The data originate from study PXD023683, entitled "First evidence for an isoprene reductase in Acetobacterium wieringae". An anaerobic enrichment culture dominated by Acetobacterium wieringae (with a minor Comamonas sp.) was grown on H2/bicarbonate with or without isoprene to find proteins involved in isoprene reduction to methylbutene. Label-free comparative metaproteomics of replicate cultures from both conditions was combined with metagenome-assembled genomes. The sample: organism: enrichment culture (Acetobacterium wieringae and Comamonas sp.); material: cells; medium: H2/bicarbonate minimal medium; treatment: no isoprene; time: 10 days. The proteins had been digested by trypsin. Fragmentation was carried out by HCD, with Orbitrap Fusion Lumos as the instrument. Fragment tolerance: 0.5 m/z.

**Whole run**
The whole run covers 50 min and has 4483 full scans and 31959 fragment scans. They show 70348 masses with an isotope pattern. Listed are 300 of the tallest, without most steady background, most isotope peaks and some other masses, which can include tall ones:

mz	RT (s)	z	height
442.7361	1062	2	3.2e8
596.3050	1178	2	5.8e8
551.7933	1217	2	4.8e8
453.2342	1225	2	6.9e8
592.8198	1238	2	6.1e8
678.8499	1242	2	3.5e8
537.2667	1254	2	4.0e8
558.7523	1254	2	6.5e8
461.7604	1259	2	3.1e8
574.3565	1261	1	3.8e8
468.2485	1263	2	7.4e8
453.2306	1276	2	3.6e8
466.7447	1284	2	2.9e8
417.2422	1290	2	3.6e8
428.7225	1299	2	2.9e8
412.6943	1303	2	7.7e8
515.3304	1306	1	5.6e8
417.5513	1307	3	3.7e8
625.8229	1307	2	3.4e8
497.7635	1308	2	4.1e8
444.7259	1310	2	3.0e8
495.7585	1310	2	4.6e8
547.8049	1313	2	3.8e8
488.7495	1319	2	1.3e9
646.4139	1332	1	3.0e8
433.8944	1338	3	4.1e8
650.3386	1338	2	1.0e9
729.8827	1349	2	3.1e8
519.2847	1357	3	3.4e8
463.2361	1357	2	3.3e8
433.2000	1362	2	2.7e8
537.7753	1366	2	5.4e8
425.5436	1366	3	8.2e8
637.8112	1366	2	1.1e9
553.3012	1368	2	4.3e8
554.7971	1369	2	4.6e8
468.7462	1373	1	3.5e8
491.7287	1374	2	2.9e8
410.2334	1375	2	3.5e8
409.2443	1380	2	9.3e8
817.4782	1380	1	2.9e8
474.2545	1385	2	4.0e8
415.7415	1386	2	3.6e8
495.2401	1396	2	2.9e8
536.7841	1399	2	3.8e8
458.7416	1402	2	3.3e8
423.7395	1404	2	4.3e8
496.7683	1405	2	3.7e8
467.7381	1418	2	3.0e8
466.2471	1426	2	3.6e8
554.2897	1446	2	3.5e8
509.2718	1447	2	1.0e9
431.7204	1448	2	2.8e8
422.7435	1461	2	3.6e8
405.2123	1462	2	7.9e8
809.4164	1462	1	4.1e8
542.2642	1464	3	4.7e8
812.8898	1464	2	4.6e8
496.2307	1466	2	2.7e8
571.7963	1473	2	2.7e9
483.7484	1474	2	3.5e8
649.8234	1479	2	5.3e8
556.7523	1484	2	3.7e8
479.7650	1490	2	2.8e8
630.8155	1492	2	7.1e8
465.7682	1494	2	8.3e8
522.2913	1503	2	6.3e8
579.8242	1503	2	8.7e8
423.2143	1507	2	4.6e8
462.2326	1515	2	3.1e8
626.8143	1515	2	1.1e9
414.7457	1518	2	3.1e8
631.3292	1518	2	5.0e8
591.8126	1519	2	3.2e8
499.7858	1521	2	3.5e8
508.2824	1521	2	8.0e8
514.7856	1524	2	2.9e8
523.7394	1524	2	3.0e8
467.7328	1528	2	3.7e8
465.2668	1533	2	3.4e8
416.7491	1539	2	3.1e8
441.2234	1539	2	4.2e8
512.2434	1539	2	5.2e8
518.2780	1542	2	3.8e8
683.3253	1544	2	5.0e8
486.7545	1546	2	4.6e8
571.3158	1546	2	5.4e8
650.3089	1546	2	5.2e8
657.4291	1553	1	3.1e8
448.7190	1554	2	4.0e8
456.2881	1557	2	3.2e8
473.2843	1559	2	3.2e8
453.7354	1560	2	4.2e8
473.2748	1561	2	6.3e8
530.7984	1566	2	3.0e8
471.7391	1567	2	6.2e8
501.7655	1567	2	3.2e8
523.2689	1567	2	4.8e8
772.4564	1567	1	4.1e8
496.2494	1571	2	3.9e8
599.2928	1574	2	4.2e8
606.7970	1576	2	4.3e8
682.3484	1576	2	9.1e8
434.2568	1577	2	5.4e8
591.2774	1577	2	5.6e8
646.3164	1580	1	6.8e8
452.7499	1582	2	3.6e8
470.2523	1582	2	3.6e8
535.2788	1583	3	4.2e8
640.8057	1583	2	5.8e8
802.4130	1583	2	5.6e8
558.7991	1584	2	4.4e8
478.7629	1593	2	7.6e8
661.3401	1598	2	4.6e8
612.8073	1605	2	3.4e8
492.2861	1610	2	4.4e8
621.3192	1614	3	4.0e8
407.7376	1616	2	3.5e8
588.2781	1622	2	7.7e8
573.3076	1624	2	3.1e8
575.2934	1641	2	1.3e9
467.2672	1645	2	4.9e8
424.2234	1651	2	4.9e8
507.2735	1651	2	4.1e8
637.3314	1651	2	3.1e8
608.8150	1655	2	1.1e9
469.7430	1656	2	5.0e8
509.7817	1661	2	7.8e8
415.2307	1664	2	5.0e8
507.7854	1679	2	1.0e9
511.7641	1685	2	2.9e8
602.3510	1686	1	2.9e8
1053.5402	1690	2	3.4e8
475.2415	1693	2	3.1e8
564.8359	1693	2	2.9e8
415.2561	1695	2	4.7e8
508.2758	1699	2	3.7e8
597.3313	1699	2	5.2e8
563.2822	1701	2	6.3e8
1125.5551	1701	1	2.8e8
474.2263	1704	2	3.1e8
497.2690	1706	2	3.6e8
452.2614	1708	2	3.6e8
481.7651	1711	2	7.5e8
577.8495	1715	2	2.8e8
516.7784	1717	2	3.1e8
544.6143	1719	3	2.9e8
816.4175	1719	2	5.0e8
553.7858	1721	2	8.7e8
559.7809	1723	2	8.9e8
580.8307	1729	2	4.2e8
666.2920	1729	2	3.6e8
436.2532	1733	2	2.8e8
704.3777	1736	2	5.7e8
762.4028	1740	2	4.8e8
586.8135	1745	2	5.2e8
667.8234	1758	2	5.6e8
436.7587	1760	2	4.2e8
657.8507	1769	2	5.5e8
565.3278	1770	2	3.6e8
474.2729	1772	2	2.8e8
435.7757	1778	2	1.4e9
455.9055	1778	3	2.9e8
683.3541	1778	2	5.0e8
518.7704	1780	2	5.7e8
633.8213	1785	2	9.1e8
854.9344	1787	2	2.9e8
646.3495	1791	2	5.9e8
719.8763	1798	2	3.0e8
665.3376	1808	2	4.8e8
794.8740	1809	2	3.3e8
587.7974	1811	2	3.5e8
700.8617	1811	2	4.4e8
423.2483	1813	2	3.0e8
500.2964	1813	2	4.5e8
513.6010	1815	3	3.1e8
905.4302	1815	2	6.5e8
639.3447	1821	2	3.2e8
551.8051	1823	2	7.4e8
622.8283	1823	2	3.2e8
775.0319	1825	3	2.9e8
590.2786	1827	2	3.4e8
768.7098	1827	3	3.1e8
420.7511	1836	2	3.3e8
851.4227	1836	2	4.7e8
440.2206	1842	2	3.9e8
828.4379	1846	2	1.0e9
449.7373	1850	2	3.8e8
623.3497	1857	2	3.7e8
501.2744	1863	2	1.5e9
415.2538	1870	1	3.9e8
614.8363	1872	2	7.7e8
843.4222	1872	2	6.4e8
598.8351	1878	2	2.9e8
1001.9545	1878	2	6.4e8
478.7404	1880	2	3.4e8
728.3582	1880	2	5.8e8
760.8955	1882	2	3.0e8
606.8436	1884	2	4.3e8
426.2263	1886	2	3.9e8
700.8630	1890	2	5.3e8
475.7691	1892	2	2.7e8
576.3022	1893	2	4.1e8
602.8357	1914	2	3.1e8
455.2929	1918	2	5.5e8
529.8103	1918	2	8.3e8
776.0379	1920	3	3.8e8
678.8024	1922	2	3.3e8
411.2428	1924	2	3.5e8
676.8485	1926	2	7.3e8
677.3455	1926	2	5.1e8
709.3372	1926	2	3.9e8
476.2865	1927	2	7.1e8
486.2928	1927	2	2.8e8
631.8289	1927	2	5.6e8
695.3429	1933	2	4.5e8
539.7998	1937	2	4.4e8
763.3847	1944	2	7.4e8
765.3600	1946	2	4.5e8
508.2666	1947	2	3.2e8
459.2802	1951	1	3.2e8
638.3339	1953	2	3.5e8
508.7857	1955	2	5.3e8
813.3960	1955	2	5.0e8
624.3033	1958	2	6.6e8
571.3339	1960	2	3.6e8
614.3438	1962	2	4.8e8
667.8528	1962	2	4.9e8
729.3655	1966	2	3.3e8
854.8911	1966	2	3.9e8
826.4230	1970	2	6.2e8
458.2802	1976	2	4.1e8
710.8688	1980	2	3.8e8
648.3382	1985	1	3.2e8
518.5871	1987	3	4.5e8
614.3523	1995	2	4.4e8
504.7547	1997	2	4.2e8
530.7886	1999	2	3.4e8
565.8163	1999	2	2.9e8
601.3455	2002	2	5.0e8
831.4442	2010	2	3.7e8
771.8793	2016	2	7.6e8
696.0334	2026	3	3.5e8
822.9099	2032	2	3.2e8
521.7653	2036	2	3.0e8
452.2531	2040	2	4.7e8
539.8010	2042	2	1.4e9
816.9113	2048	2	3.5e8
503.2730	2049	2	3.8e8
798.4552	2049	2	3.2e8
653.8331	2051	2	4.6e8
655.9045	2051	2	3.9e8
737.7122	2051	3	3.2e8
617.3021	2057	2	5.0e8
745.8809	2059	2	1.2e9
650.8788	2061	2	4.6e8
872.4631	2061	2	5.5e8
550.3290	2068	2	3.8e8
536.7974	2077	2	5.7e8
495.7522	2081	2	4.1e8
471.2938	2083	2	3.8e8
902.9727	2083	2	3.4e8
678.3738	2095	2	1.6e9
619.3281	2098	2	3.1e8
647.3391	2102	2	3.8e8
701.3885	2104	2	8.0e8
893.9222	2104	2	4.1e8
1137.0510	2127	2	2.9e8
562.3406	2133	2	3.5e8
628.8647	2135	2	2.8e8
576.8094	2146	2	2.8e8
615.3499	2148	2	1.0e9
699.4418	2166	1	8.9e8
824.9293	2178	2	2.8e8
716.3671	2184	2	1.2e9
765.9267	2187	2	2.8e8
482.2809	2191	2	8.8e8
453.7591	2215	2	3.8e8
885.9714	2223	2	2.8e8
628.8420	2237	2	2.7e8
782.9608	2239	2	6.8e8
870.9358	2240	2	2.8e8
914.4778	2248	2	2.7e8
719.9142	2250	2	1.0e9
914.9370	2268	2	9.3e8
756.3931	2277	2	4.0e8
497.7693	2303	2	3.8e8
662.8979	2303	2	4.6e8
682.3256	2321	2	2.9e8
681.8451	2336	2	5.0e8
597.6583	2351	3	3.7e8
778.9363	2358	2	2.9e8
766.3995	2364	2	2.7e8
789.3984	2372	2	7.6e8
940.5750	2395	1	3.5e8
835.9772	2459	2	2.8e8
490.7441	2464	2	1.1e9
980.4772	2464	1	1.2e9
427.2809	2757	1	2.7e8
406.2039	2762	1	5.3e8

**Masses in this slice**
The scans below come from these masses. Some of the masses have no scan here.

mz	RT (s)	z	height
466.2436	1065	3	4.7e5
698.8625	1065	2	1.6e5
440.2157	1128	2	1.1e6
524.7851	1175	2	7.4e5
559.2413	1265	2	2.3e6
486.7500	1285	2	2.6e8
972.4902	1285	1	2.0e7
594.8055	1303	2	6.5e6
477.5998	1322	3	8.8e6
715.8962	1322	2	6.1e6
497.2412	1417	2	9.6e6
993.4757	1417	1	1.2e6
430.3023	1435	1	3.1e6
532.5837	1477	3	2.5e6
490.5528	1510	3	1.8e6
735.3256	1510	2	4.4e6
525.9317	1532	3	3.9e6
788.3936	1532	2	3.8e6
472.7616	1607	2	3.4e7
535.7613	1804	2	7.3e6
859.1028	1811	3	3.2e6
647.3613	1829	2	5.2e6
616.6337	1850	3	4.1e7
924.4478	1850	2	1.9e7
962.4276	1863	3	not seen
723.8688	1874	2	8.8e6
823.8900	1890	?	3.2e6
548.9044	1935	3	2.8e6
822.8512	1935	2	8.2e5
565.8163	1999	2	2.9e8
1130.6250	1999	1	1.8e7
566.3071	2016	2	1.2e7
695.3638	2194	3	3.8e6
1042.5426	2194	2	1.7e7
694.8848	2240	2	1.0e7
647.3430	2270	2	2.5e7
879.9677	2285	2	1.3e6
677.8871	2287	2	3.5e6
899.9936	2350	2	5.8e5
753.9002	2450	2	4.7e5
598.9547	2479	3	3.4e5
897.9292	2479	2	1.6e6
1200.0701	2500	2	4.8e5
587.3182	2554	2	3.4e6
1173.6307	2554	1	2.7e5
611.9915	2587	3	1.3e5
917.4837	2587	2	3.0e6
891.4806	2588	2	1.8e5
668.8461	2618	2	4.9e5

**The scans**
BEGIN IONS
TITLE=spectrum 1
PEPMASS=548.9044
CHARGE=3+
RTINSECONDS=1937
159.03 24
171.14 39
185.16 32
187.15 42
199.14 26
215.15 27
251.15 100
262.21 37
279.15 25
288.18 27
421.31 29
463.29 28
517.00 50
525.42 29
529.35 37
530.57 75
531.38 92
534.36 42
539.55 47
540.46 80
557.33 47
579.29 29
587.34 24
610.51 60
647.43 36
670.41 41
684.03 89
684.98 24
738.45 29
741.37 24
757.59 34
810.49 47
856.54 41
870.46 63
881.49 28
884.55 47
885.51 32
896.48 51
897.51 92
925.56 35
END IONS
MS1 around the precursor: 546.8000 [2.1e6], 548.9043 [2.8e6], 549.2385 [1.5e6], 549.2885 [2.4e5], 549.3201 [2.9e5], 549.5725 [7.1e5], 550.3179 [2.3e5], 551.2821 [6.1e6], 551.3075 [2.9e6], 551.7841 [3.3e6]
ID: MFFGEYEHNIDDK (99%)
Matched peaks:
  251.15 a(2)
  684.03 y(11)++
  870.46 y(7)
  610.51 y(10)++
  262.21 y(2)
  757.59 y(12)++
  279.15 b(2)
  741.37 y(6)
  587.34 y(5)-NH3

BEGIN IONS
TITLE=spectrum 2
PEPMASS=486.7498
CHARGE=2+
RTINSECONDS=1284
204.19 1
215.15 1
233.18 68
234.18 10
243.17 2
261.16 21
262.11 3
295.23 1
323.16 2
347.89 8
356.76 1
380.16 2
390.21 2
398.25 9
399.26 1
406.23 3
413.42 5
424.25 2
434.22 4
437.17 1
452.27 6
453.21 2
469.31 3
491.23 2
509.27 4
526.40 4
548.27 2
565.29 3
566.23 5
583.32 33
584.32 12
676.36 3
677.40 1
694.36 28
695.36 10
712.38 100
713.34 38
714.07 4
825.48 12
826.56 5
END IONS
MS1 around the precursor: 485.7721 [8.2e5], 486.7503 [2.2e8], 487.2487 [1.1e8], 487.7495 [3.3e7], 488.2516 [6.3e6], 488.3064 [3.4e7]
ID: FIEGGAHGGK (99%)
Matched peaks:
  712.38 y(8)
  233.18 a(2)
  713.34 y(8) isotope
  583.32 y(7)
  694.36 b(7)-H2O or y(8)-H2O
  261.16 y(3) or b(2)
  584.32 y(7) isotope
  825.48 y(9)
  398.25 y(4)
  452.27 y(5)-NH3
  413.42 y(9)++
  566.23 y(7)-NH3
  526.40 y(6)
  509.27 y(6)-NH3
  469.31 y(5)
  565.29 y(7)-H2O
  380.16 y(4)-H2O
  453.21 y(5)-NH3 isotope
  204.19 y(2)
  399.26 y(4) isotope

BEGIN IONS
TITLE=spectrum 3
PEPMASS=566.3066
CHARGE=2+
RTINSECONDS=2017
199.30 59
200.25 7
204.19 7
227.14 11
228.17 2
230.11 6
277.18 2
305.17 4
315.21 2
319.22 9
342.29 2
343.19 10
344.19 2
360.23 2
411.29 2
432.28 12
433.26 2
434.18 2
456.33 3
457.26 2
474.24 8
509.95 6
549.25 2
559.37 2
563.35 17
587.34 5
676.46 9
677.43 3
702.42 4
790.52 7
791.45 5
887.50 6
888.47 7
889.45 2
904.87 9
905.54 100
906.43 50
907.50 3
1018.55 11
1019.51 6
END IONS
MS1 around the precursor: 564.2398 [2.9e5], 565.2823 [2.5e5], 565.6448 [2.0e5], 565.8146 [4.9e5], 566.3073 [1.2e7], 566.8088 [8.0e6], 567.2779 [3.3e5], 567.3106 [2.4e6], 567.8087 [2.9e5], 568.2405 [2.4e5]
ID: LIN(deam)NIMLDGK (80%); or LINN(deam)IMLDGK (20%)
Matched peaks (best match):
  905.54 y(8)
  199.30 a(2)
  906.43 y(8) isotope
  563.35 y(5)
  432.28 y(4)
  227.14 b(2)
  1018.55 y(9)
  676.46 y(6)
  319.22 y(3)
  790.52 y(7)
  204.19 y(2)
  888.47 y(8)-NH3
  1019.51 y(9) isotope
  887.50 y(8)-H2O
  509.95 y(9)++
  677.43 y(6) isotope
  456.33 b(4)
  433.26 y(4) isotope
  889.45 y(8)-NH3 isotope
  342.29 b(3)

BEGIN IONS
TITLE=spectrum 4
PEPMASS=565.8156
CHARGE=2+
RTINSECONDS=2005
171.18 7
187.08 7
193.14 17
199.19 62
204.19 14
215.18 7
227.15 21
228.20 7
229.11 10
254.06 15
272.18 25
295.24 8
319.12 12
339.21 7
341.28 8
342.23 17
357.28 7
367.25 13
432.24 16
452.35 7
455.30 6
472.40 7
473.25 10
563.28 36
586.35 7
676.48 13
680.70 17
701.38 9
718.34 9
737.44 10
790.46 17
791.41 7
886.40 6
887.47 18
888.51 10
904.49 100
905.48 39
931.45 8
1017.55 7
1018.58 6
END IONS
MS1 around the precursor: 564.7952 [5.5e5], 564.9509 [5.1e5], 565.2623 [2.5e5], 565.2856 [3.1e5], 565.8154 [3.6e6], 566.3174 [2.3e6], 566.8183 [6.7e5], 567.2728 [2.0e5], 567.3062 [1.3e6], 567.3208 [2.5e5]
ID: LINNIMLDGK (99%)
Matched peaks:
  904.49 y(8)
  199.19 a(2)
  905.48 y(8) isotope
  563.28 y(5)
  227.15 b(2)
  887.47 y(8)-NH3
  790.46 y(7)
  432.24 y(4)
  204.19 y(2)
  676.48 y(6)
  319.12 y(3)
  888.51 y(8)-NH3 isotope
  341.28 b(3)
  1017.55 y(9)
  187.08 y(2)-NH3
  791.41 y(7) isotope
  455.30 b(4)
  886.40 y(8)-H2O

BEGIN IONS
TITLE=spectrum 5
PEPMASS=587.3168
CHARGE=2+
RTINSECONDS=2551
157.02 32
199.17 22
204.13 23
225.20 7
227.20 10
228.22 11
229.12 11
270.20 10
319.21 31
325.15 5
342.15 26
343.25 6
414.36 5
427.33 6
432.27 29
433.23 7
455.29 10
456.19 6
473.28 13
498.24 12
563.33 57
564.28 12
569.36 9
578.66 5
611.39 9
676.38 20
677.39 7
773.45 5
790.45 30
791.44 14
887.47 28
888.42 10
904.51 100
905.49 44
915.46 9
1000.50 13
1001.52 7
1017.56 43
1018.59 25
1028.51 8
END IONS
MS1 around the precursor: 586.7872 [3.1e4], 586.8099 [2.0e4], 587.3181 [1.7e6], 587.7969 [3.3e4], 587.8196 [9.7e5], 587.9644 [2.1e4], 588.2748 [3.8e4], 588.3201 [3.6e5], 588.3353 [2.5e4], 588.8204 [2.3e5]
Against scan 4, the neutral mass is about 43.00 Da heavier. Shared peaks include scan 4's y(2), y(3), y(4), y(5), y(6), y(7), y(8) and y(9). Moved by the same mass: scan 4's b(2) to 270.20, b(4) to 498.24.
ID: (carb)-LINNIMLDGK (90%)
Matched peaks:
  904.51 y(8)
  563.33 y(5)
  905.49 y(8) isotope
  1017.56 y(9)
  157.02 b(1)
  319.21 y(3)
  790.45 y(7)
  432.27 y(4)
  887.47 y(8)-NH3
  1018.59 y(9) isotope
  204.13 y(2)
  676.38 y(6)
  791.44 y(7) isotope
  1000.50 y(9)-NH3
  564.28 y(5) isotope
  498.24 b(4)
  888.42 y(8)-NH3 isotope
  270.20 b(2)
  611.39 b(5)
  677.39 y(6) isotope
  1001.52 y(9)-NH3 isotope
  433.23 y(4) isotope
  773.45 y(7)-NH3
  414.36 y(4)-H2O

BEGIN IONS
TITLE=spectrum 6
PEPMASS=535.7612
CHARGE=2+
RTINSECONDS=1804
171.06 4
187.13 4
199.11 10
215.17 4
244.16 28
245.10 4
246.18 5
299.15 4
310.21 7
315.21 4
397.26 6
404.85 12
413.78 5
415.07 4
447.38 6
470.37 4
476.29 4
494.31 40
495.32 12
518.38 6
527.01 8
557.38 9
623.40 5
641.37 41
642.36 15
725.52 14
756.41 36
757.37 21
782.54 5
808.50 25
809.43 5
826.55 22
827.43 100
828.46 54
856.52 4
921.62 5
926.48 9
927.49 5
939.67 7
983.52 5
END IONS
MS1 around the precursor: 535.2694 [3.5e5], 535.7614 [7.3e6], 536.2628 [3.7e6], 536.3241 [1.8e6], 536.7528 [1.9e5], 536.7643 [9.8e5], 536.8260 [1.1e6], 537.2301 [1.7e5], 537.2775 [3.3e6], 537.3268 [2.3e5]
ID: SGVADFPSYK (99%)
Matched peaks:
  827.43 y(7)
  828.46 y(7) isotope
  641.37 y(5)
  494.31 y(4)
  756.41 y(6)
  244.16 b(3)
  757.37 y(6) isotope
  642.36 y(5) isotope
  495.32 y(4) isotope
  926.48 y(8)
  527.01 precursor-H2O++
  310.21 y(2)
  397.26 y(3)
  927.49 y(8) isotope
  623.40 y(5)-H2O
  983.52 y(9)
  476.29 y(4)-H2O
  315.21 b(4)

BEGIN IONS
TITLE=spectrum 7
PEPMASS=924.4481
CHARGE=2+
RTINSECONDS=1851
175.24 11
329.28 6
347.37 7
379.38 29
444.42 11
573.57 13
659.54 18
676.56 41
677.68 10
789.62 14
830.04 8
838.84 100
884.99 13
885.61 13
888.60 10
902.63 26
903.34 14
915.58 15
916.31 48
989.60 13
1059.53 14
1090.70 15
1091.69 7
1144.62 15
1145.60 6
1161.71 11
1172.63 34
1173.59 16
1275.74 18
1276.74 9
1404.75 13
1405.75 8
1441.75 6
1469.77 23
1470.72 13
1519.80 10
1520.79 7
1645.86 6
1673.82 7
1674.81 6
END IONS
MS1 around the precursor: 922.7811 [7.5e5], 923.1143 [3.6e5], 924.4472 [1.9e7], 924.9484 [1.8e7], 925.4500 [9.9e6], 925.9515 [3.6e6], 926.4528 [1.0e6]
ID: GDRDENATTVIPAEGFR (99%)
Matched peaks:
  838.84 y(15)++
  676.56 y(6)
  1172.63 b(11)
  379.38 y(3)
  1469.77 b(14)
  1275.74 y(12)
  1173.59 b(11) isotope
  915.58 precursor-H2O++
  1144.62 a(11) or y(11)-NH3
  1090.70 y(10)
  789.62 y(7)
  1059.53 b(10)
  1470.72 b(14) isotope
  1404.75 y(13)
  989.60 y(9)
  444.42 b(4)
  1161.71 y(11)
  175.24 y(1)
  677.68 y(6) isotope
  888.60 y(8)
  1519.80 y(14)
  1276.74 y(12) isotope
  1405.75 y(13) isotope
  1673.82 b(16)
  1091.69 y(10) isotope
  1520.79 y(14) isotope
  329.28 b(3)
  1645.86 a(16)
  1441.75 a(14)
  1674.81 b(16) isotope

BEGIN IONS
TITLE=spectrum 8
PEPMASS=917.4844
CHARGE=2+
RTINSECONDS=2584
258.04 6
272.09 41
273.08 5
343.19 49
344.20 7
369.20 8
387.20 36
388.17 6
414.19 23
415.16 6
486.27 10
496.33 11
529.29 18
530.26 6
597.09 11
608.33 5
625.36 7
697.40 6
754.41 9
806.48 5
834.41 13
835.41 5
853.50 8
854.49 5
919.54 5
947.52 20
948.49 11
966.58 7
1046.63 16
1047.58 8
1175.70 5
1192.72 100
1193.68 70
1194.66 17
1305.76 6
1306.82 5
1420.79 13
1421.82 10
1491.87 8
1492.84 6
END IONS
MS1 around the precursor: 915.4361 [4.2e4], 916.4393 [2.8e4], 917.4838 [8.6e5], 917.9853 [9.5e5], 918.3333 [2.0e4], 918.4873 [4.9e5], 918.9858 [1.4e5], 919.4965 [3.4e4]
ID: (carb)-VEAADIPELVEEHLVK (90%)
Matched peaks:
  1192.72 y(10)
  1193.68 y(10) isotope
  343.19 b(3)
  272.09 b(2)
  414.19 b(4)
  529.29 b(5)
  1420.79 y(12)
  597.09 y(10)++
  496.33 y(4)
  1421.82 y(12) isotope
  754.41 y(6)
  1491.87 y(13)
  853.50 y(7)
  625.36 y(5)
  966.58 y(8)
  1305.76 y(11)
  1492.84 y(13) isotope
  530.26 b(5) isotope
  415.16 b(4) isotope
  1175.70 y(10)-NH3
  608.33 y(5)-NH3
  1306.82 y(11) isotope

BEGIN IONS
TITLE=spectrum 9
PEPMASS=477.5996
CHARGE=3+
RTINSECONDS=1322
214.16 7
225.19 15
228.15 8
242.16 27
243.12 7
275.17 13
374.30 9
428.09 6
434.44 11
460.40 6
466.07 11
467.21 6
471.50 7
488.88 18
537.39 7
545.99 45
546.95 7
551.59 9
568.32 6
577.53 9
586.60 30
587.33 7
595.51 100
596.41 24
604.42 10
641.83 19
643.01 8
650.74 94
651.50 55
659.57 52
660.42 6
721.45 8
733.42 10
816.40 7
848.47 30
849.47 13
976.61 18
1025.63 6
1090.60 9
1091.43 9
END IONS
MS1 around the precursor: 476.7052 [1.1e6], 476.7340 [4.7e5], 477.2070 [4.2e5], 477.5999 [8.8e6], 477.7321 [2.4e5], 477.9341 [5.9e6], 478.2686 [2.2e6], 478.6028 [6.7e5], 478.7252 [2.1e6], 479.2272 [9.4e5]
ID: IQVNKDETEVKK (99%)
Matched peaks:
  595.51 y(10)++
  659.57 y(11)++
  545.99 y(9)++
  848.47 y(7)
  242.16 b(2)
  488.88 y(8)++
  976.61 y(8)
  225.19 b(2)-NH3
  275.17 y(2)
  849.47 y(7) isotope
  604.42 y(5)
  733.42 y(6)
  374.30 y(3)
  1090.60 y(9)
  228.15 b(4)++
  214.16 a(2)
  587.33 y(5)-NH3

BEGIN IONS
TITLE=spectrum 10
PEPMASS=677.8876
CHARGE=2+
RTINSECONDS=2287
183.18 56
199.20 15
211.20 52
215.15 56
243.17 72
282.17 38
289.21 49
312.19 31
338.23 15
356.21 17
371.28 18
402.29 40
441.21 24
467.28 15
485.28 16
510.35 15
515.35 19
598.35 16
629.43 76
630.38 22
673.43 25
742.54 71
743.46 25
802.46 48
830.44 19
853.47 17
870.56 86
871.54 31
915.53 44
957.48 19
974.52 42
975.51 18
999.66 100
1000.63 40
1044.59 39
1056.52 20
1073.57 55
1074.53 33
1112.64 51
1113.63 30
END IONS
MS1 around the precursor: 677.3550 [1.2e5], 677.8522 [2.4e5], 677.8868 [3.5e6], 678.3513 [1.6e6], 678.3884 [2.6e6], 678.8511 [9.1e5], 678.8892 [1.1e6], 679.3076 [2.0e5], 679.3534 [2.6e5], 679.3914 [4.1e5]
ID: ELLEQLNIIGGR (99%)
Matched peaks:
  999.66 y(9)
  870.56 y(8)
  629.43 y(6)
  243.17 b(2)
  742.54 y(7)
  215.15 a(2)
  1112.64 y(10)
  289.21 y(3)
  402.29 y(4)
  1000.63 y(9) isotope
  871.54 y(8) isotope
  1113.63 y(10) isotope
  743.46 y(7) isotope
  630.38 y(6) isotope
  515.35 y(5)
  853.47 y(8)-NH3
  356.21 b(3)
  485.28 b(4)
  467.28 b(4)-H2O
  338.23 b(3)-H2O

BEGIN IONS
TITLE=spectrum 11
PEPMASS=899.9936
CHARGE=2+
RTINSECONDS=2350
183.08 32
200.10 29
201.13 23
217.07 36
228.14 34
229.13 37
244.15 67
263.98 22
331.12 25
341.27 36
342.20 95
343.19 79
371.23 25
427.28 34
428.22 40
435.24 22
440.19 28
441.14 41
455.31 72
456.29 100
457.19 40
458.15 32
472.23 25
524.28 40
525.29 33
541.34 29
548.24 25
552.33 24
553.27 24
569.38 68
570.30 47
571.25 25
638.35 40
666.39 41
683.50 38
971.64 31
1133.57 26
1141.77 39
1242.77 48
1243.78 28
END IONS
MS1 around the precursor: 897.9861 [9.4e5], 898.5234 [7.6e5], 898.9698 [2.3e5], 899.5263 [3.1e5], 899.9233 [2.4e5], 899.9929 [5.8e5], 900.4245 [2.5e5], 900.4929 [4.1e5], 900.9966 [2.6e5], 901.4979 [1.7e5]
ID: QVDDVTGLSTLVVIDPK (99%)
Matched peaks:
  342.20 y(3)-NH3
  455.31 y(4)-NH3
  244.15 y(2)
  1242.77 y(12)
  441.14 b(4)-NH3
  1141.77 y(11)
  228.14 b(2)
  971.64 y(9)
  200.10 a(2)
  440.19 b(4)-H2O
  1243.78 y(12) isotope
  472.23 y(4)

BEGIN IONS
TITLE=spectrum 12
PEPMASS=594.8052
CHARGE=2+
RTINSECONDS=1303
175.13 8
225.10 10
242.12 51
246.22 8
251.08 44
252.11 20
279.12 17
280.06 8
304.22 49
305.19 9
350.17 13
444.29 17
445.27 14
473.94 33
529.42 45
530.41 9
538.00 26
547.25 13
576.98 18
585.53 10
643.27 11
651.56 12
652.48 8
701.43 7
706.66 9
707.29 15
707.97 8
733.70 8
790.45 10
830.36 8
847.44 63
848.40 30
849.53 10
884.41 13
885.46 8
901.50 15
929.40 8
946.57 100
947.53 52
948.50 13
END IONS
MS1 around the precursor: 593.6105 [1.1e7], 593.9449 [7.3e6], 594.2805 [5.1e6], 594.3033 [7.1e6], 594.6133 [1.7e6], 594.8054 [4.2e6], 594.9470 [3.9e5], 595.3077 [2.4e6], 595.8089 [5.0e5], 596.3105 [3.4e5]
ID: IQVGNEKDER selected as M+1 (99%)
Matched peaks:
  946.57 y(8)
  847.44 y(7)
  947.53 y(8) isotope
  242.12 b(2)
  304.22 y(2)
  473.94 y(8)++
  848.40 y(7) isotope
  538.00 y(9)++
  884.41 b(8)
  547.25 y(4)
  585.53 precursor-H2O++
  790.45 y(6)
  225.10 b(2)-NH3
  929.40 y(8)-NH3
  885.46 b(8) isotope
  830.36 y(7)-NH3
  175.13 y(1)

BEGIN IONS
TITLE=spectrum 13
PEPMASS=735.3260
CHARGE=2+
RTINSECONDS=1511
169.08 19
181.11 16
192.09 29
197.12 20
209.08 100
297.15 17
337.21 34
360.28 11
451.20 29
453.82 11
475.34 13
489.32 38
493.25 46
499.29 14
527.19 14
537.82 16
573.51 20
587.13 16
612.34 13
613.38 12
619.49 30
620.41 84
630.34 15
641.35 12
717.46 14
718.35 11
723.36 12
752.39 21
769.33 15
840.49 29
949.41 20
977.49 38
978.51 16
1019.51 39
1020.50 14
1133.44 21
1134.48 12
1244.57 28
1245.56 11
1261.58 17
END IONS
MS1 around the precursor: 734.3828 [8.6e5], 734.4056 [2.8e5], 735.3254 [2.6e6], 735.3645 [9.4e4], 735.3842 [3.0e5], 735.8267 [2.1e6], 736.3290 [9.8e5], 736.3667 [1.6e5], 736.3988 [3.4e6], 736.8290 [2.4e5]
ID: AHQNPEYHPVYD (99%)
Matched peaks:
  209.08 b(2)
  493.25 y(4)
  1019.51 y(8)
  977.49 b(8)
  489.32 b(8)++
  337.21 b(3)
  840.49 b(7)
  192.09 b(2)-NH3
  451.20 b(4)
  1244.57 y(10)-NH3
  1133.44 y(9)
  949.41 a(8)
  1261.58 y(10)
  297.15 y(2)
  537.82 b(9)++
  978.51 b(8) isotope
  181.11 a(2)
  630.34 y(5)
  1020.50 y(8) isotope
  612.34 y(5)-H2O
  475.34 y(4)-H2O
  1134.48 y(9) isotope
  1245.56 y(10)-NH3 isotope

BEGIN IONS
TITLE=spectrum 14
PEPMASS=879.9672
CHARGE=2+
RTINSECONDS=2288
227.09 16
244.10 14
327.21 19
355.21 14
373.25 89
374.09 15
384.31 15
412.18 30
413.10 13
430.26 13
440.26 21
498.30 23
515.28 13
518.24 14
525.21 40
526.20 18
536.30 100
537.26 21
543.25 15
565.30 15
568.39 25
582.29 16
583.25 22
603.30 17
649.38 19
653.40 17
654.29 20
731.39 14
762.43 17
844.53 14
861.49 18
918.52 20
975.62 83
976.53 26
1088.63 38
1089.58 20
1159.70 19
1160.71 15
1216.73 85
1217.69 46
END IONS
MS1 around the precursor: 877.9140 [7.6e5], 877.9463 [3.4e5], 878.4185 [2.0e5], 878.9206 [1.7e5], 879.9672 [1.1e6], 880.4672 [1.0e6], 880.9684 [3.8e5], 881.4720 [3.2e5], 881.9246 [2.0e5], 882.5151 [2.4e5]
ID: EGENLGAIGGVLIYPEK (99%)
Matched peaks:
  536.30 y(4)
  373.25 y(3)
  1216.73 y(12)
  975.62 y(9)
  1217.69 y(12) isotope
  525.21 b(5)-H2O
  1088.63 y(10)
  412.18 b(4)-H2O
  976.53 y(9) isotope
  583.25 b(6)-NH3
  537.26 y(4) isotope
  1089.58 y(10) isotope
  654.29 b(7)-NH3
  918.52 y(8)
  1159.70 y(11)
  649.38 y(5)
  861.49 y(7)
  653.40 b(7)-H2O
  762.43 y(6)
  582.29 b(6)-H2O
  543.25 b(5)
  1160.71 y(11) isotope
  374.09 y(3) isotope
  355.21 y(3)-H2O
  844.53 y(7)-NH3
  518.24 y(4)-H2O
  515.28 a(5)
  430.26 b(4)

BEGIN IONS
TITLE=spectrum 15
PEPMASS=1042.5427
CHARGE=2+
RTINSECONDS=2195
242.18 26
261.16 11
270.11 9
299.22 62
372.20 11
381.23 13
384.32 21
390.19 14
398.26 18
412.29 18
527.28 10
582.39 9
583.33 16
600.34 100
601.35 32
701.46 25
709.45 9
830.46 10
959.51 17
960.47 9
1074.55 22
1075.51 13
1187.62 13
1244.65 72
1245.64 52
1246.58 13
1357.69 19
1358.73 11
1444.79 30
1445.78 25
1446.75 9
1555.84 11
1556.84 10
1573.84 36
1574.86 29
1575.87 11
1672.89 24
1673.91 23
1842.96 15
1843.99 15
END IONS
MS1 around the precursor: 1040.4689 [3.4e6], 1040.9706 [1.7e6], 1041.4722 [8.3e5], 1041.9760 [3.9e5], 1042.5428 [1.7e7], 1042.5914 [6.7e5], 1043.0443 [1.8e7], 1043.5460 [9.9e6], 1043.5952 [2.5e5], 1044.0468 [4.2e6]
ID: IQGLVESIGLDEETPIENK (99%)
Matched peaks:
  600.34 y(5)
  1244.65 y(11)
  299.22 b(3)
  1245.64 y(11) isotope
  1573.84 y(14)
  601.35 y(5) isotope
  1444.79 y(13)
  1574.86 y(14) isotope
  242.18 b(2)
  701.46 y(6)
  1445.78 y(13) isotope
  1672.89 y(15)
  1673.91 y(15) isotope
  1074.55 y(9)
  384.32 a(4)
  1357.69 y(12)
  412.29 b(4)
  959.51 y(8)
  583.33 y(5)-NH3
  1843.99 y(17) isotope
  1842.96 y(17)
  390.19 y(3)
  1187.62 y(10)
  1075.51 y(9) isotope
  261.16 y(2)
  1358.73 y(12) isotope
  372.20 y(3)-H2O
  1555.84 y(14)-H2O
  1556.84 y(14)-H2O isotope
  830.46 y(7)
  709.45 b(7)-H2O
  582.39 y(5)-H2O
  960.47 y(8) isotope

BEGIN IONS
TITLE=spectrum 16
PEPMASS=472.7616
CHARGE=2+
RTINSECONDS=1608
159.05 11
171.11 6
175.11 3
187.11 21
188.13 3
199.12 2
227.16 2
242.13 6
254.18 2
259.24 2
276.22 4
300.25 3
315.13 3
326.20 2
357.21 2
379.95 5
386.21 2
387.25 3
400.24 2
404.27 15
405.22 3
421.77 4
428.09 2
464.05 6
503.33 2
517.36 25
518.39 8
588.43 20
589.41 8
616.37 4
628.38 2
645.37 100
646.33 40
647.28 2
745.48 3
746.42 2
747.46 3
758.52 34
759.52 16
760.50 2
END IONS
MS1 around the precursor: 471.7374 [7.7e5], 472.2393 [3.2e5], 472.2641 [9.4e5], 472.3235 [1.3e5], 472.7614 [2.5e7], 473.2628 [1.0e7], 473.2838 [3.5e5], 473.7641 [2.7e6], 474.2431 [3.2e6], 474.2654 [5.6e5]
ID: GQ(deam)LGAIQTR (98%)
Matched peaks:
  645.37 y(6)
  646.33 y(6) isotope
  758.52 y(7)
  517.36 y(4)
  187.11 b(2)
  588.43 y(5)
  759.52 y(7) isotope
  404.27 y(3)
  159.05 a(2)
  589.41 y(5) isotope
  518.39 y(4) isotope
  379.95 y(7)++
  276.22 y(2)
  300.25 b(3)
  405.22 y(3) isotope
  387.25 y(3)-NH3
  175.11 y(1)
  628.38 y(6)-NH3
  357.21 b(4)

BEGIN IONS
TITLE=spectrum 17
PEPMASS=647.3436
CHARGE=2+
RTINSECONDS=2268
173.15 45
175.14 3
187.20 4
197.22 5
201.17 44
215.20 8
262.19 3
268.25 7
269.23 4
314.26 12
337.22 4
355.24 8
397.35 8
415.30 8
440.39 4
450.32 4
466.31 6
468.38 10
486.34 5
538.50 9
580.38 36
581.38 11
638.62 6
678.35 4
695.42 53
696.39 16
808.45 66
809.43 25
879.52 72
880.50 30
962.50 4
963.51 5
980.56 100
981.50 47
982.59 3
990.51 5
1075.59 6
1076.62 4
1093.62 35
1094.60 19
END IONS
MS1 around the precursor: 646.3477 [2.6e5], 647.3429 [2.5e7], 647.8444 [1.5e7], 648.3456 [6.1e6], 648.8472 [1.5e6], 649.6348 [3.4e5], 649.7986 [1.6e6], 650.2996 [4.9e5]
ID: SLLTAIDNGFSR (99%)
Matched peaks:
  980.56 y(9)
  879.52 y(8)
  808.45 y(7)
  695.42 y(6)
  981.50 y(9) isotope
  173.15 a(2)
  201.17 b(2)
  580.38 y(5)
  1093.62 y(10)
  880.50 y(8) isotope
  809.43 y(7) isotope
  1094.60 y(10) isotope
  696.39 y(6) isotope
  314.26 b(3)
  581.38 y(5) isotope
  468.38 b(5)-H2O
  538.50 y(10)-H2O++
  415.30 b(4)
  397.35 b(4)-H2O
  466.31 y(4)
  1075.59 y(10)-H2O
  638.62 precursor-H2O++
  963.51 y(9)-NH3
  486.34 b(5)
  678.35 y(6)-NH3
  962.50 y(9)-H2O
  440.39 y(8)++
  175.14 y(1)
  262.19 y(2)

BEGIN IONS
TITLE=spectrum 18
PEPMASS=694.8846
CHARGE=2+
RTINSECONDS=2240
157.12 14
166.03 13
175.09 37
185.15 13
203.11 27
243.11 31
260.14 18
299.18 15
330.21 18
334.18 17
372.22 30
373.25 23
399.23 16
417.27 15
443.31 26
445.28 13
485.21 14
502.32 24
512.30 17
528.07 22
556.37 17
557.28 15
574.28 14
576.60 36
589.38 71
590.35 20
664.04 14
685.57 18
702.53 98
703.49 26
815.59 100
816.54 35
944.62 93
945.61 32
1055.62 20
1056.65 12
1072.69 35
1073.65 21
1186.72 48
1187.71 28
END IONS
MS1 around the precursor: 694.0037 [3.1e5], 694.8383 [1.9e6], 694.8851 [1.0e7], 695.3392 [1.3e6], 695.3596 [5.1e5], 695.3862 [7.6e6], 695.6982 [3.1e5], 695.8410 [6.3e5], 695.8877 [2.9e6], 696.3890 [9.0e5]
ID: TTNQEIISELIK (99%)
Matched peaks:
  815.59 y(7)
  702.53 y(6)
  944.62 y(8)
  589.38 y(5)
  1186.72 y(10)
  175.09 a(2)
  816.54 y(7) isotope
  1072.69 y(9)
  945.61 y(8) isotope
  1187.71 y(10) isotope
  203.11 b(2)
  703.49 y(6) isotope
  502.32 y(4)
  528.07 y(9)-H2O++
  1073.65 y(9) isotope
  590.35 y(5) isotope
  1055.62 y(9)-NH3
  260.14 y(2)
  556.37 b(5)-H2O
  299.18 b(3)-H2O
  417.27 a(4)
  574.28 b(5)
  445.28 b(4)
  185.15 b(2)-H2O
  1056.65 y(9)-NH3 isotope

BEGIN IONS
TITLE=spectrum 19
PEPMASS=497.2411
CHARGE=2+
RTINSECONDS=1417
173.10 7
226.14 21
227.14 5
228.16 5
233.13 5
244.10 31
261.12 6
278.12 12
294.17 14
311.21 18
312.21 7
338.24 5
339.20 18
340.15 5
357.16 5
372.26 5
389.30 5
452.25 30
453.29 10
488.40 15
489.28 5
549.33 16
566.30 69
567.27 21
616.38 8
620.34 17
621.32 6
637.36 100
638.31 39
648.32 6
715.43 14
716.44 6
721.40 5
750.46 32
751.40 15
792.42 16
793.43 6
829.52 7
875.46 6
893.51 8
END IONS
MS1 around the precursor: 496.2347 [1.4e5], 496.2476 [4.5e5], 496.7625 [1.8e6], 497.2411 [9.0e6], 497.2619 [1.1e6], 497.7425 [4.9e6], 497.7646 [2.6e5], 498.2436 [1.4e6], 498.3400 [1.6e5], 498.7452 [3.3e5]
ID: ENIANGGYR (99%)
Matched peaks:
  637.36 y(6)
  566.30 y(5)
  638.31 y(6) isotope
  750.46 y(7)
  244.10 b(2)
  452.25 y(4)
  226.14 b(2)-H2O
  567.27 y(5) isotope
  339.20 b(3)-H2O
  620.34 y(6)-NH3
  549.33 y(5)-NH3
  488.40 precursor-H2O++
  751.40 y(7) isotope
  453.29 y(4) isotope
  621.32 y(6)-NH3 isotope
  357.16 b(3)
  338.24 y(2)

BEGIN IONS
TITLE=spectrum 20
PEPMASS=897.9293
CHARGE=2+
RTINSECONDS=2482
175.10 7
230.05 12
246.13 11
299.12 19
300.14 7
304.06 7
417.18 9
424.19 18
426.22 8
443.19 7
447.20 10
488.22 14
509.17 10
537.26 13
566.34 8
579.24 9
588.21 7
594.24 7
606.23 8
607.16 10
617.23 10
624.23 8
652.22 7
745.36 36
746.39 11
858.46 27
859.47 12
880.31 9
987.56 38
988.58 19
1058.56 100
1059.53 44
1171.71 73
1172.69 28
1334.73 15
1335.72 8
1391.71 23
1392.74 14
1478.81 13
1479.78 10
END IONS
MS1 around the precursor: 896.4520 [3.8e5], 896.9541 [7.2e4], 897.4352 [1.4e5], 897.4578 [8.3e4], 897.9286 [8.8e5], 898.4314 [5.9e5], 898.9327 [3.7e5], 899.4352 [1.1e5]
ID: DNSSGYIAEIQEALER (99%)
Matched peaks:
  1058.56 y(9)
  1171.71 y(10)
  1059.53 y(9) isotope
  987.56 y(8)
  745.36 y(6)
  1172.69 y(10) isotope
  858.46 y(7)
  1391.71 y(12)
  299.12 b(3)-H2O
  988.58 y(8) isotope
  1334.73 y(11)
  1392.74 y(12) isotope
  488.22 y(4)
  1478.81 y(13)
  230.05 b(2)
  859.47 y(7) isotope
  746.39 y(6) isotope
  607.16 b(6)-NH3
  617.23 y(5)
  1479.78 y(13) isotope
  417.18 y(3)
  1335.72 y(11) isotope
  624.23 b(6)
  606.23 b(6)-H2O
  175.10 y(1)
  304.06 y(2)
  443.19 b(5)-H2O

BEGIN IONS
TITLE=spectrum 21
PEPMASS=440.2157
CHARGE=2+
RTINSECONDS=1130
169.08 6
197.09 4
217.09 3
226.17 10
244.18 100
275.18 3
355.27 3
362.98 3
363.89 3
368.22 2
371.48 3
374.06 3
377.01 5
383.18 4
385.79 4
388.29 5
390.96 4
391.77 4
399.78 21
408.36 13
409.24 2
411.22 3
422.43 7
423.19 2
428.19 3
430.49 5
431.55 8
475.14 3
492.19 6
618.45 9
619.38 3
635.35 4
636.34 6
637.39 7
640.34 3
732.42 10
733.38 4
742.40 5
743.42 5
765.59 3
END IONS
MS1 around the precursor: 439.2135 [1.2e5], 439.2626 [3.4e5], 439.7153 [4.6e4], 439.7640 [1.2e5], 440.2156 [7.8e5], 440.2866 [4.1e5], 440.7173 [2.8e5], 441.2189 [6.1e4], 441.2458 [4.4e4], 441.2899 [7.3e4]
ID: M(ox)NDDLKK (95%)
Matched peaks:
  244.18 b(2)-H2O
  732.42 y(6)
  618.45 y(5)
  492.19 b(4)
  388.29 y(3)
  733.38 b(6)
  619.38 y(5) isotope
  275.18 y(2)
  475.14 b(4)-NH3

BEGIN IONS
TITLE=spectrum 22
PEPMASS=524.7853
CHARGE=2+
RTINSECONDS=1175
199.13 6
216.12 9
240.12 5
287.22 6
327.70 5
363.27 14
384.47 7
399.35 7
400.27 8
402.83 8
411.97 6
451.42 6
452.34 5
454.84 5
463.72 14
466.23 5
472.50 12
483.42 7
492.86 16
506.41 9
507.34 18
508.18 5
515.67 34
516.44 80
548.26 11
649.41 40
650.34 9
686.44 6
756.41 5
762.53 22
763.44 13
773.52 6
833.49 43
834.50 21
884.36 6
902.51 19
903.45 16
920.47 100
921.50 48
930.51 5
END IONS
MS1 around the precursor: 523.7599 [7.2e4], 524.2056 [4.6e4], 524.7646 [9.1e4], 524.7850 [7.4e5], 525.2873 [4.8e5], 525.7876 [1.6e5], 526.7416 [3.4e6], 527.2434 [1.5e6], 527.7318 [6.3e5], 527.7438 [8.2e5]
ID: KSALTGQSEK (99%)
Matched peaks:
  920.47 y(9)
  921.50 y(9) isotope
  833.49 y(8)
  649.41 y(6)
  515.67 precursor-H2O++
  762.53 y(7)
  834.50 y(8) isotope
  902.51 b(9)
  363.27 y(3)
  763.44 y(7) isotope
  548.26 y(5)
  650.34 y(6) isotope
  216.12 b(2)
  400.27 b(4)
  483.42 b(5)-H2O
  686.44 b(7)
  773.52 b(8)
  199.13 b(2)-NH3
  287.22 b(3)
  756.41 b(8)-NH3

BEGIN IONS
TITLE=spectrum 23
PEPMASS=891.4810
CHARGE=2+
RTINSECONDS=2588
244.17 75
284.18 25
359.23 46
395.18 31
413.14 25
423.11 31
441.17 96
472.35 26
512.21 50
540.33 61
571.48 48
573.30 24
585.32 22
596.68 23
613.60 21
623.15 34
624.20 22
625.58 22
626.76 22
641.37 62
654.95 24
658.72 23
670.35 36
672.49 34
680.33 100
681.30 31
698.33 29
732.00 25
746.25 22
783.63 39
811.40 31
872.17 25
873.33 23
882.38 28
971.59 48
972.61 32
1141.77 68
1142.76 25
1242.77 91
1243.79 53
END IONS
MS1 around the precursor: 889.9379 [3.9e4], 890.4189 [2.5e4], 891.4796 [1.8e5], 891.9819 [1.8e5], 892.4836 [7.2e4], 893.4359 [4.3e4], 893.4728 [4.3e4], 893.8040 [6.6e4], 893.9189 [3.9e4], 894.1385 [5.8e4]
Relative to scan 11, this peptide measures about 17.03 Da lighter. Shared peaks include scan 11's y(2), y(4), y(9), y(11) and y(12).
ID: (pyro)-QVDDVTGLSTLVVIDPK (99%)
Matched peaks:
  680.33 b(7)-H2O
  441.17 b(4)
  1242.77 y(12)
  244.17 y(2)
  1141.77 y(11)
  641.37 b(6)
  540.33 b(5)
  1243.79 y(12) isotope
  571.48 y(5)
  971.59 y(9)
  359.23 y(3)
  783.63 y(7)
  670.35 y(6) or a(7)
  972.61 y(9) isotope
  423.11 b(4)-H2O
  681.30 b(7)-H2O isotope
  811.40 b(8)
  698.33 b(7)
  882.38 precursor-H2O++
  472.35 y(4)
  1142.76 y(11) isotope
  413.14 a(4)

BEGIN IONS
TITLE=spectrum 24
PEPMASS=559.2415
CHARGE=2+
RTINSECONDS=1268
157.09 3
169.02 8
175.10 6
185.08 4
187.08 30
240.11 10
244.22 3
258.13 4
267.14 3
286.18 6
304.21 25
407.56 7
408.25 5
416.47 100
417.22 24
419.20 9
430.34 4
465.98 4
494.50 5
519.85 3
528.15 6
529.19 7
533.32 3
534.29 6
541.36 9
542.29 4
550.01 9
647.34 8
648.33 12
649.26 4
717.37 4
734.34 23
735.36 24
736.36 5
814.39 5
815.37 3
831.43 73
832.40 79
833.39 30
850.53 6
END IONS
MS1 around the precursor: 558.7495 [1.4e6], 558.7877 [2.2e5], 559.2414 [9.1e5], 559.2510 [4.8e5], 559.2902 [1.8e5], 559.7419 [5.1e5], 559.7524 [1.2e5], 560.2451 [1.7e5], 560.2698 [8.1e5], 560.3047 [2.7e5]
ID: EGVPSNN(deam)DER (50%); or EGVPSN(deam)NDER (45%)
Matched peaks (best match):
  416.47 y(7)++
  832.40 y(7)
  833.39 y(7) isotope
  187.08 b(2)
  304.21 y(2)
  735.36 y(6)
  648.33 y(5)
  419.20 y(3)
  169.02 b(2)-H2O
  534.29 y(4)
  175.10 y(1)
  736.36 y(6) isotope
  649.26 y(5) isotope
  258.13 a(3)
  717.37 y(6)-H2O
  157.09 y(1)-H2O

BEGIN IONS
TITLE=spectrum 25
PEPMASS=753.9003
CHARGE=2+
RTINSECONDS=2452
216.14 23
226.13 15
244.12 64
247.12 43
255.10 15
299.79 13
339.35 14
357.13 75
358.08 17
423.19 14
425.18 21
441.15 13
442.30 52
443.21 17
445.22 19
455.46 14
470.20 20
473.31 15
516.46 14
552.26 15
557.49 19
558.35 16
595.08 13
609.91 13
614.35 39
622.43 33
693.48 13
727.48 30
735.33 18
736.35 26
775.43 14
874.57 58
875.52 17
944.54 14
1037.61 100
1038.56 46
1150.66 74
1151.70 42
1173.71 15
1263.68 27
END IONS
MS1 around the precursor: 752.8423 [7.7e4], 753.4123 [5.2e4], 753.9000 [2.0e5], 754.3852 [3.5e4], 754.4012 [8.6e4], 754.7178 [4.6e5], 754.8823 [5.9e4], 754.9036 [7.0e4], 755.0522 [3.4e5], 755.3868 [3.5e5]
ID: NEIIYFLGDGLPR (99%)
Matched peaks:
  1037.61 y(9)
  357.13 b(3)
  1150.66 y(10)
  244.12 b(2)
  874.57 y(8)
  442.30 y(4)
  1038.56 y(9) isotope
  1151.70 y(10) isotope
  614.35 y(6)
  727.48 y(7)
  1263.68 y(11)
  216.14 a(2)
  470.20 b(4)
  557.49 y(5)
  358.08 b(3) isotope
  443.21 y(4) isotope
  226.13 b(2)-H2O
  255.10 y(2)-NH3

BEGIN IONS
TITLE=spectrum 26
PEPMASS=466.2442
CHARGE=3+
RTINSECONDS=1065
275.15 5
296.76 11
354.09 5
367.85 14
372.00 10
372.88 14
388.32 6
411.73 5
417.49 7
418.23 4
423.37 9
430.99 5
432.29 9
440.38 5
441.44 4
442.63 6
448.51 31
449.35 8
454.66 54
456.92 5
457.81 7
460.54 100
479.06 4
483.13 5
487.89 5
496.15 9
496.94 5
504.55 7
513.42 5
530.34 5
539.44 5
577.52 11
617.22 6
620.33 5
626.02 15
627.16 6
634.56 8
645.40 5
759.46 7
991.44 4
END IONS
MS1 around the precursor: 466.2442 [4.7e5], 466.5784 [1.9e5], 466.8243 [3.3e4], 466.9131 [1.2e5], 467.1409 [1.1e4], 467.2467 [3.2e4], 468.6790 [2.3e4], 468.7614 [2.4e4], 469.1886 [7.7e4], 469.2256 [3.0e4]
ID: ENKEHNEQIKK (99%)
Matched peaks:
  460.54 precursor-H2O+++
  448.51 y(7)++
  626.02 b(10)++
  367.85 b(6)-H2O++
  577.52 y(9)++
  372.00 b(3) or y(6)-NH3++
  496.15 b(8)-H2O++
  432.29 b(7)-H2O++
  423.37 y(10)+++
  634.56 y(10)++
  759.46 y(6)
  388.32 y(3)
  620.33 b(5)-H2O
  513.42 y(8)++
  275.15 y(2)
  645.40 y(5)
  991.44 b(8)-H2O

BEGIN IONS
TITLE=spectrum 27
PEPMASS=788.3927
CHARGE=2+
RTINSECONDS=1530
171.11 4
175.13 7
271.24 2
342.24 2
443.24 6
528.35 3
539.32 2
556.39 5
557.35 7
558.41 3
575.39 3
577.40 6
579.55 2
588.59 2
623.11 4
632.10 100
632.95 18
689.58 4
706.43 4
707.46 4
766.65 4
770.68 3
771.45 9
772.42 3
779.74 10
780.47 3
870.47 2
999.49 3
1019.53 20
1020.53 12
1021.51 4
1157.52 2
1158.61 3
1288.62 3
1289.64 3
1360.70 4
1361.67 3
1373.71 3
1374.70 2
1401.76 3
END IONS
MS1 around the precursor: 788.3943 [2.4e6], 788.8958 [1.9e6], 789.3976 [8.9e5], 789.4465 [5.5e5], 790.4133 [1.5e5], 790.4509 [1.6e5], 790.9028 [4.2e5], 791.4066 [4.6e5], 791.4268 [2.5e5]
ID: VVDSRPSEEGTMIR (99%)
Matched peaks:
  632.10 y(11)++
  1019.53 y(9)
  1020.53 y(9) isotope
  779.74 precursor-H2O++
  175.13 y(1)
  557.35 b(5)
  577.40 y(5)
  689.58 y(12)++
  1360.70 y(12)-NH3
  706.43 y(6)
  171.11 a(2)
  1401.76 b(13)
  999.49 b(9)
  1288.62 b(12)
  1373.71 a(13)
  1361.67 y(12)-NH3 isotope
  1158.61 y(10)-NH3
  1289.64 b(12) isotope
  558.41 b(5) isotope
  539.32 b(5)-H2O
  870.47 b(8)
  271.24 y(2)-NH3

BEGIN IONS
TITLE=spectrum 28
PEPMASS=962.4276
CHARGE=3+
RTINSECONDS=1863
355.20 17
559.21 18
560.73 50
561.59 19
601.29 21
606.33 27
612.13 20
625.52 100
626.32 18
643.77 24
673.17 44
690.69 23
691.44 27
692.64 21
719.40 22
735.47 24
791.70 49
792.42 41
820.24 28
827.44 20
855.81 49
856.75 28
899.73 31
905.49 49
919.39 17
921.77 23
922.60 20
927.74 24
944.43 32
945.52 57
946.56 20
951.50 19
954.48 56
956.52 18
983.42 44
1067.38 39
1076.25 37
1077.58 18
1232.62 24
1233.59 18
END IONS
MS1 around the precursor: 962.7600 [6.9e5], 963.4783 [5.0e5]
ID: TREGNDFYHEMSDAGVVNQESLGDSK (99%)
Matched peaks:
  625.52 b(10)++
  560.73 b(9)++
  905.49 b(16)++
  855.81 b(15)++
  791.70 b(13)++
  673.17 b(6)
  983.42 b(8)
  1076.25 b(19)++
  820.24 b(7)
  606.33 y(6)
  735.47 y(7)
  1232.62 y(12)
  690.69 b(11)++
  827.44 b(14)++
  956.52 precursor-H2O+++
  1233.59 y(12) isotope

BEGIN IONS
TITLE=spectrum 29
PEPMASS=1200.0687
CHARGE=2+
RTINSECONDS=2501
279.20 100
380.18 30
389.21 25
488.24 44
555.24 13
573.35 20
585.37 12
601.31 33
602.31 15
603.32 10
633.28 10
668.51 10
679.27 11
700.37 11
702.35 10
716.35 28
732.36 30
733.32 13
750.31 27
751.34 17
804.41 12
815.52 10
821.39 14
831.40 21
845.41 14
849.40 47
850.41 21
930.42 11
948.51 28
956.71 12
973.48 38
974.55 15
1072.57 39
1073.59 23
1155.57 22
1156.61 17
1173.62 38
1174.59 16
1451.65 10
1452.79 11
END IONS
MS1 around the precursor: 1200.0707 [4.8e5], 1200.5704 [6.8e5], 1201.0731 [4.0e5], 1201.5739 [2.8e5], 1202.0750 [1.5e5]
ID: SGEEFEAVVPQYVIDEQVTPY (90%)
Matched peaks:
  279.20 y(2)
  849.40 b(8)
  1173.62 b(11)
  380.18 y(3)
  732.36 b(7)-H2O
  948.51 b(9)
  750.31 b(7)
  1155.57 b(11)-H2O
  850.41 b(8) isotope
  831.40 b(8)-H2O
  751.34 b(7) isotope
  1156.61 b(11)-H2O isotope
  1174.59 b(11) isotope
  821.39 a(8)
  733.32 b(7)-H2O isotope
  679.27 b(6)
  930.42 b(9)-H2O
  1452.79 y(12) isotope
  1451.65 y(12)

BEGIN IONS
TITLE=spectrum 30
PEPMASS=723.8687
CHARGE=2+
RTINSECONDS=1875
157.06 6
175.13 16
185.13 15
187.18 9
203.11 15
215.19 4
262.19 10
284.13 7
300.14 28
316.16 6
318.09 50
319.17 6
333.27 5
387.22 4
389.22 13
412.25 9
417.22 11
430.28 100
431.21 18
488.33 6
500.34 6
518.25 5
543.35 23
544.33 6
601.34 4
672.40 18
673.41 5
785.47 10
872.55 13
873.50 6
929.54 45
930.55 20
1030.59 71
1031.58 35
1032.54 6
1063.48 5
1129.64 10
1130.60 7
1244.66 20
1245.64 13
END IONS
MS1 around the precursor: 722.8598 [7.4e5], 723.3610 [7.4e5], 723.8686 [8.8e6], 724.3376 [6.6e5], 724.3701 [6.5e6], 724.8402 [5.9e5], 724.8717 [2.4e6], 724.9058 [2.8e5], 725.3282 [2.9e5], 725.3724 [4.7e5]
ID: TTDVTGSIELPADK (99%)
Matched peaks:
  430.28 y(4)
  1030.59 y(10)
  318.09 b(3)
  929.54 y(9)
  1031.58 y(10) isotope
  300.14 b(3)-H2O
  543.35 y(5)
  1244.66 y(12)
  930.55 y(9) isotope
  431.21 y(4) isotope
  672.40 y(6)
  175.13 a(2)
  185.13 b(2)-H2O
  203.11 b(2)
  1245.64 y(12) isotope
  872.55 y(8)
  389.22 a(4)
  417.22 b(4)
  1129.64 y(11)
  785.47 y(7)
  262.19 y(2)
  412.25 y(4)-H2O
  1130.60 y(11) isotope
  316.16 y(3)-NH3
  500.34 b(5)-H2O
  544.33 y(5) isotope
  873.50 y(8) isotope
  518.25 b(5)
  333.27 y(3)

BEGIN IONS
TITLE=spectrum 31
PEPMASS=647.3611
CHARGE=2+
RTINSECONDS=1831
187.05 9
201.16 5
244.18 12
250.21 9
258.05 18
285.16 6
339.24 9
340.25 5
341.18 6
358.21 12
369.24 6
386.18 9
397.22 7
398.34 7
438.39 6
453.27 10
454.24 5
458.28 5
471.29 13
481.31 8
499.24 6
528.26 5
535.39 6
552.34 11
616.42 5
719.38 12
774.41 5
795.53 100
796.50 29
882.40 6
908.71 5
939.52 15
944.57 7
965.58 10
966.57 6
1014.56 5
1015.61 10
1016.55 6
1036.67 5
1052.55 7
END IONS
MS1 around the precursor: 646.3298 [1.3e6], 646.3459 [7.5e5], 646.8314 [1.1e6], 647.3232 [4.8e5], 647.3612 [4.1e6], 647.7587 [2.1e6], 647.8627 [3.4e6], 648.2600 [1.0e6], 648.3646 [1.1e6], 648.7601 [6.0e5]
ID: GEAAGIPAVAVNPK (99%)
Matched peaks:
  795.53 y(8)
  796.50 y(8) isotope
  258.05 b(3)
  471.29 a(6)
  358.21 y(3)
  244.18 y(2)
  965.58 y(10)
  386.18 b(5)
  187.05 b(2)
  481.31 b(6)-H2O
  966.57 y(10) isotope
  499.24 b(6)
  341.18 y(3)-NH3
  528.26 y(5)
  908.71 y(9)
  1036.67 y(11)

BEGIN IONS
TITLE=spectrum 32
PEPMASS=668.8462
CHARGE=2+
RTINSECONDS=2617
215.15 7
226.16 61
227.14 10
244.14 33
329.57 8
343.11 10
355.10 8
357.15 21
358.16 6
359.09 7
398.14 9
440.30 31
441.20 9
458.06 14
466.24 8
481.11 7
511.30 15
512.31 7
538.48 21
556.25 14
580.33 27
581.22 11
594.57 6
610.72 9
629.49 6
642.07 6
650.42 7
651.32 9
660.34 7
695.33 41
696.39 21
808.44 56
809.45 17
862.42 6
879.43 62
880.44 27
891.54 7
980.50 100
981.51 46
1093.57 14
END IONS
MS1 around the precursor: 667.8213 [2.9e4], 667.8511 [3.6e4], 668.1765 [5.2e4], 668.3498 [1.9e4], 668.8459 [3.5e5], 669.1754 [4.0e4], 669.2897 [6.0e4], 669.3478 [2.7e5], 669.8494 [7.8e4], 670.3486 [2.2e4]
Against scan 17, this peptide measures about 43.01 Da heavier. The peaks in common include that scan's y(4), y(5), y(6), y(7), y(8), y(9) and y(10). Moved by the same mass: scan 17's b(2) to 244.14, b(3) to 357.15.
ID: (carb)-SLLTAIDNGFSR (75%)
Matched peaks:
  980.50 y(9)
  879.43 y(8)
  226.16 b(2)-H2O
  808.44 y(7)
  981.51 y(9) isotope
  695.33 y(6)
  244.14 b(2)
  440.30 b(4)-H2O or y(8)++
  580.33 y(5)
  880.44 y(8) isotope
  696.39 y(6) isotope
  538.48 y(10)-H2O++
  357.15 b(3)
  809.45 y(7) isotope
  511.30 b(5)-H2O
  1093.57 y(10)
  581.22 y(5) isotope
  466.24 y(4)
  358.16 b(3) isotope
  862.42 y(8)-NH3

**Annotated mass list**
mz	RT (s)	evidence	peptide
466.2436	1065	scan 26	ENKEHNEQIKK
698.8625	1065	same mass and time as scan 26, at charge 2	ENKEHNEQIKK
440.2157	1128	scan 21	M(ox)NDDLKK
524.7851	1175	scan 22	KSALTGQSEK
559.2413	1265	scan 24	EGVPSNN(deam)DER (site uncertain)
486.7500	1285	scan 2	FIEGGAHGGK
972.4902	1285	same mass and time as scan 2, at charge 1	FIEGGAHGGK
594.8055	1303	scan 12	IQVGNEKDER selected as M+1
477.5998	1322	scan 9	IQVNKDETEVKK
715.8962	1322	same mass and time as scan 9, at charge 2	IQVNKDETEVKK
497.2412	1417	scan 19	ENIANGGYR
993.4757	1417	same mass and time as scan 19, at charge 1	ENIANGGYR
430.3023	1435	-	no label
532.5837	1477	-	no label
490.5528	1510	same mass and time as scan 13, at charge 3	AHQNPEYHPVYD
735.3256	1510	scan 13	AHQNPEYHPVYD
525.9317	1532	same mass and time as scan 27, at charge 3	VVDSRPSEEGTMIR
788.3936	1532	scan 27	VVDSRPSEEGTMIR
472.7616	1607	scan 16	GQ(deam)LGAIQTR
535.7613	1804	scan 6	SGVADFPSYK
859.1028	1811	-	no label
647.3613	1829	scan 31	GEAAGIPAVAVNPK
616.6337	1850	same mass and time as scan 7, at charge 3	GDRDENATTVIPAEGFR
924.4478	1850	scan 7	GDRDENATTVIPAEGFR
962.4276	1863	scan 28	TREGNDFYHEMSDAGVVNQESLGDSK
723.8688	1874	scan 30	TTDVTGSIELPADK
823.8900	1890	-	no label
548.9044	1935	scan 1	MFFGEYEHNIDDK
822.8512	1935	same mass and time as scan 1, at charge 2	MFFGEYEHNIDDK
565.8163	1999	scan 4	LINNIMLDGK
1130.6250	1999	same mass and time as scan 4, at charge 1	LINNIMLDGK
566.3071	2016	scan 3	LIN(deam)NIMLDGK (site uncertain)
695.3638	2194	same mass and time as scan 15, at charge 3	IQGLVESIGLDEETPIENK
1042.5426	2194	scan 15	IQGLVESIGLDEETPIENK
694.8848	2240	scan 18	TTNQEIISELIK
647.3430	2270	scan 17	SLLTAIDNGFSR
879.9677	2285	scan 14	EGENLGAIGGVLIYPEK
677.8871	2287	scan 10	ELLEQLNIIGGR
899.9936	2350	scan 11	QVDDVTGLSTLVVIDPK
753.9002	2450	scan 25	NEIIYFLGDGLPR
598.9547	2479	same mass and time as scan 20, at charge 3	DNSSGYIAEIQEALER
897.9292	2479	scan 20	DNSSGYIAEIQEALER
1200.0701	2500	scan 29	SGEEFEAVVPQYVIDEQVTPY
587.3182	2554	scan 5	(carb)-LINNIMLDGK
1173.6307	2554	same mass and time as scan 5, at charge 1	(carb)-LINNIMLDGK
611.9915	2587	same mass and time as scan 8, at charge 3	(carb)-VEAADIPELVEEHLVK
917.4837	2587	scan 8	(carb)-VEAADIPELVEEHLVK
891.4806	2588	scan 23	(pyro)-QVDDVTGLSTLVVIDPK
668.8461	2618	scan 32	(carb)-SLLTAIDNGFSR (uncertain)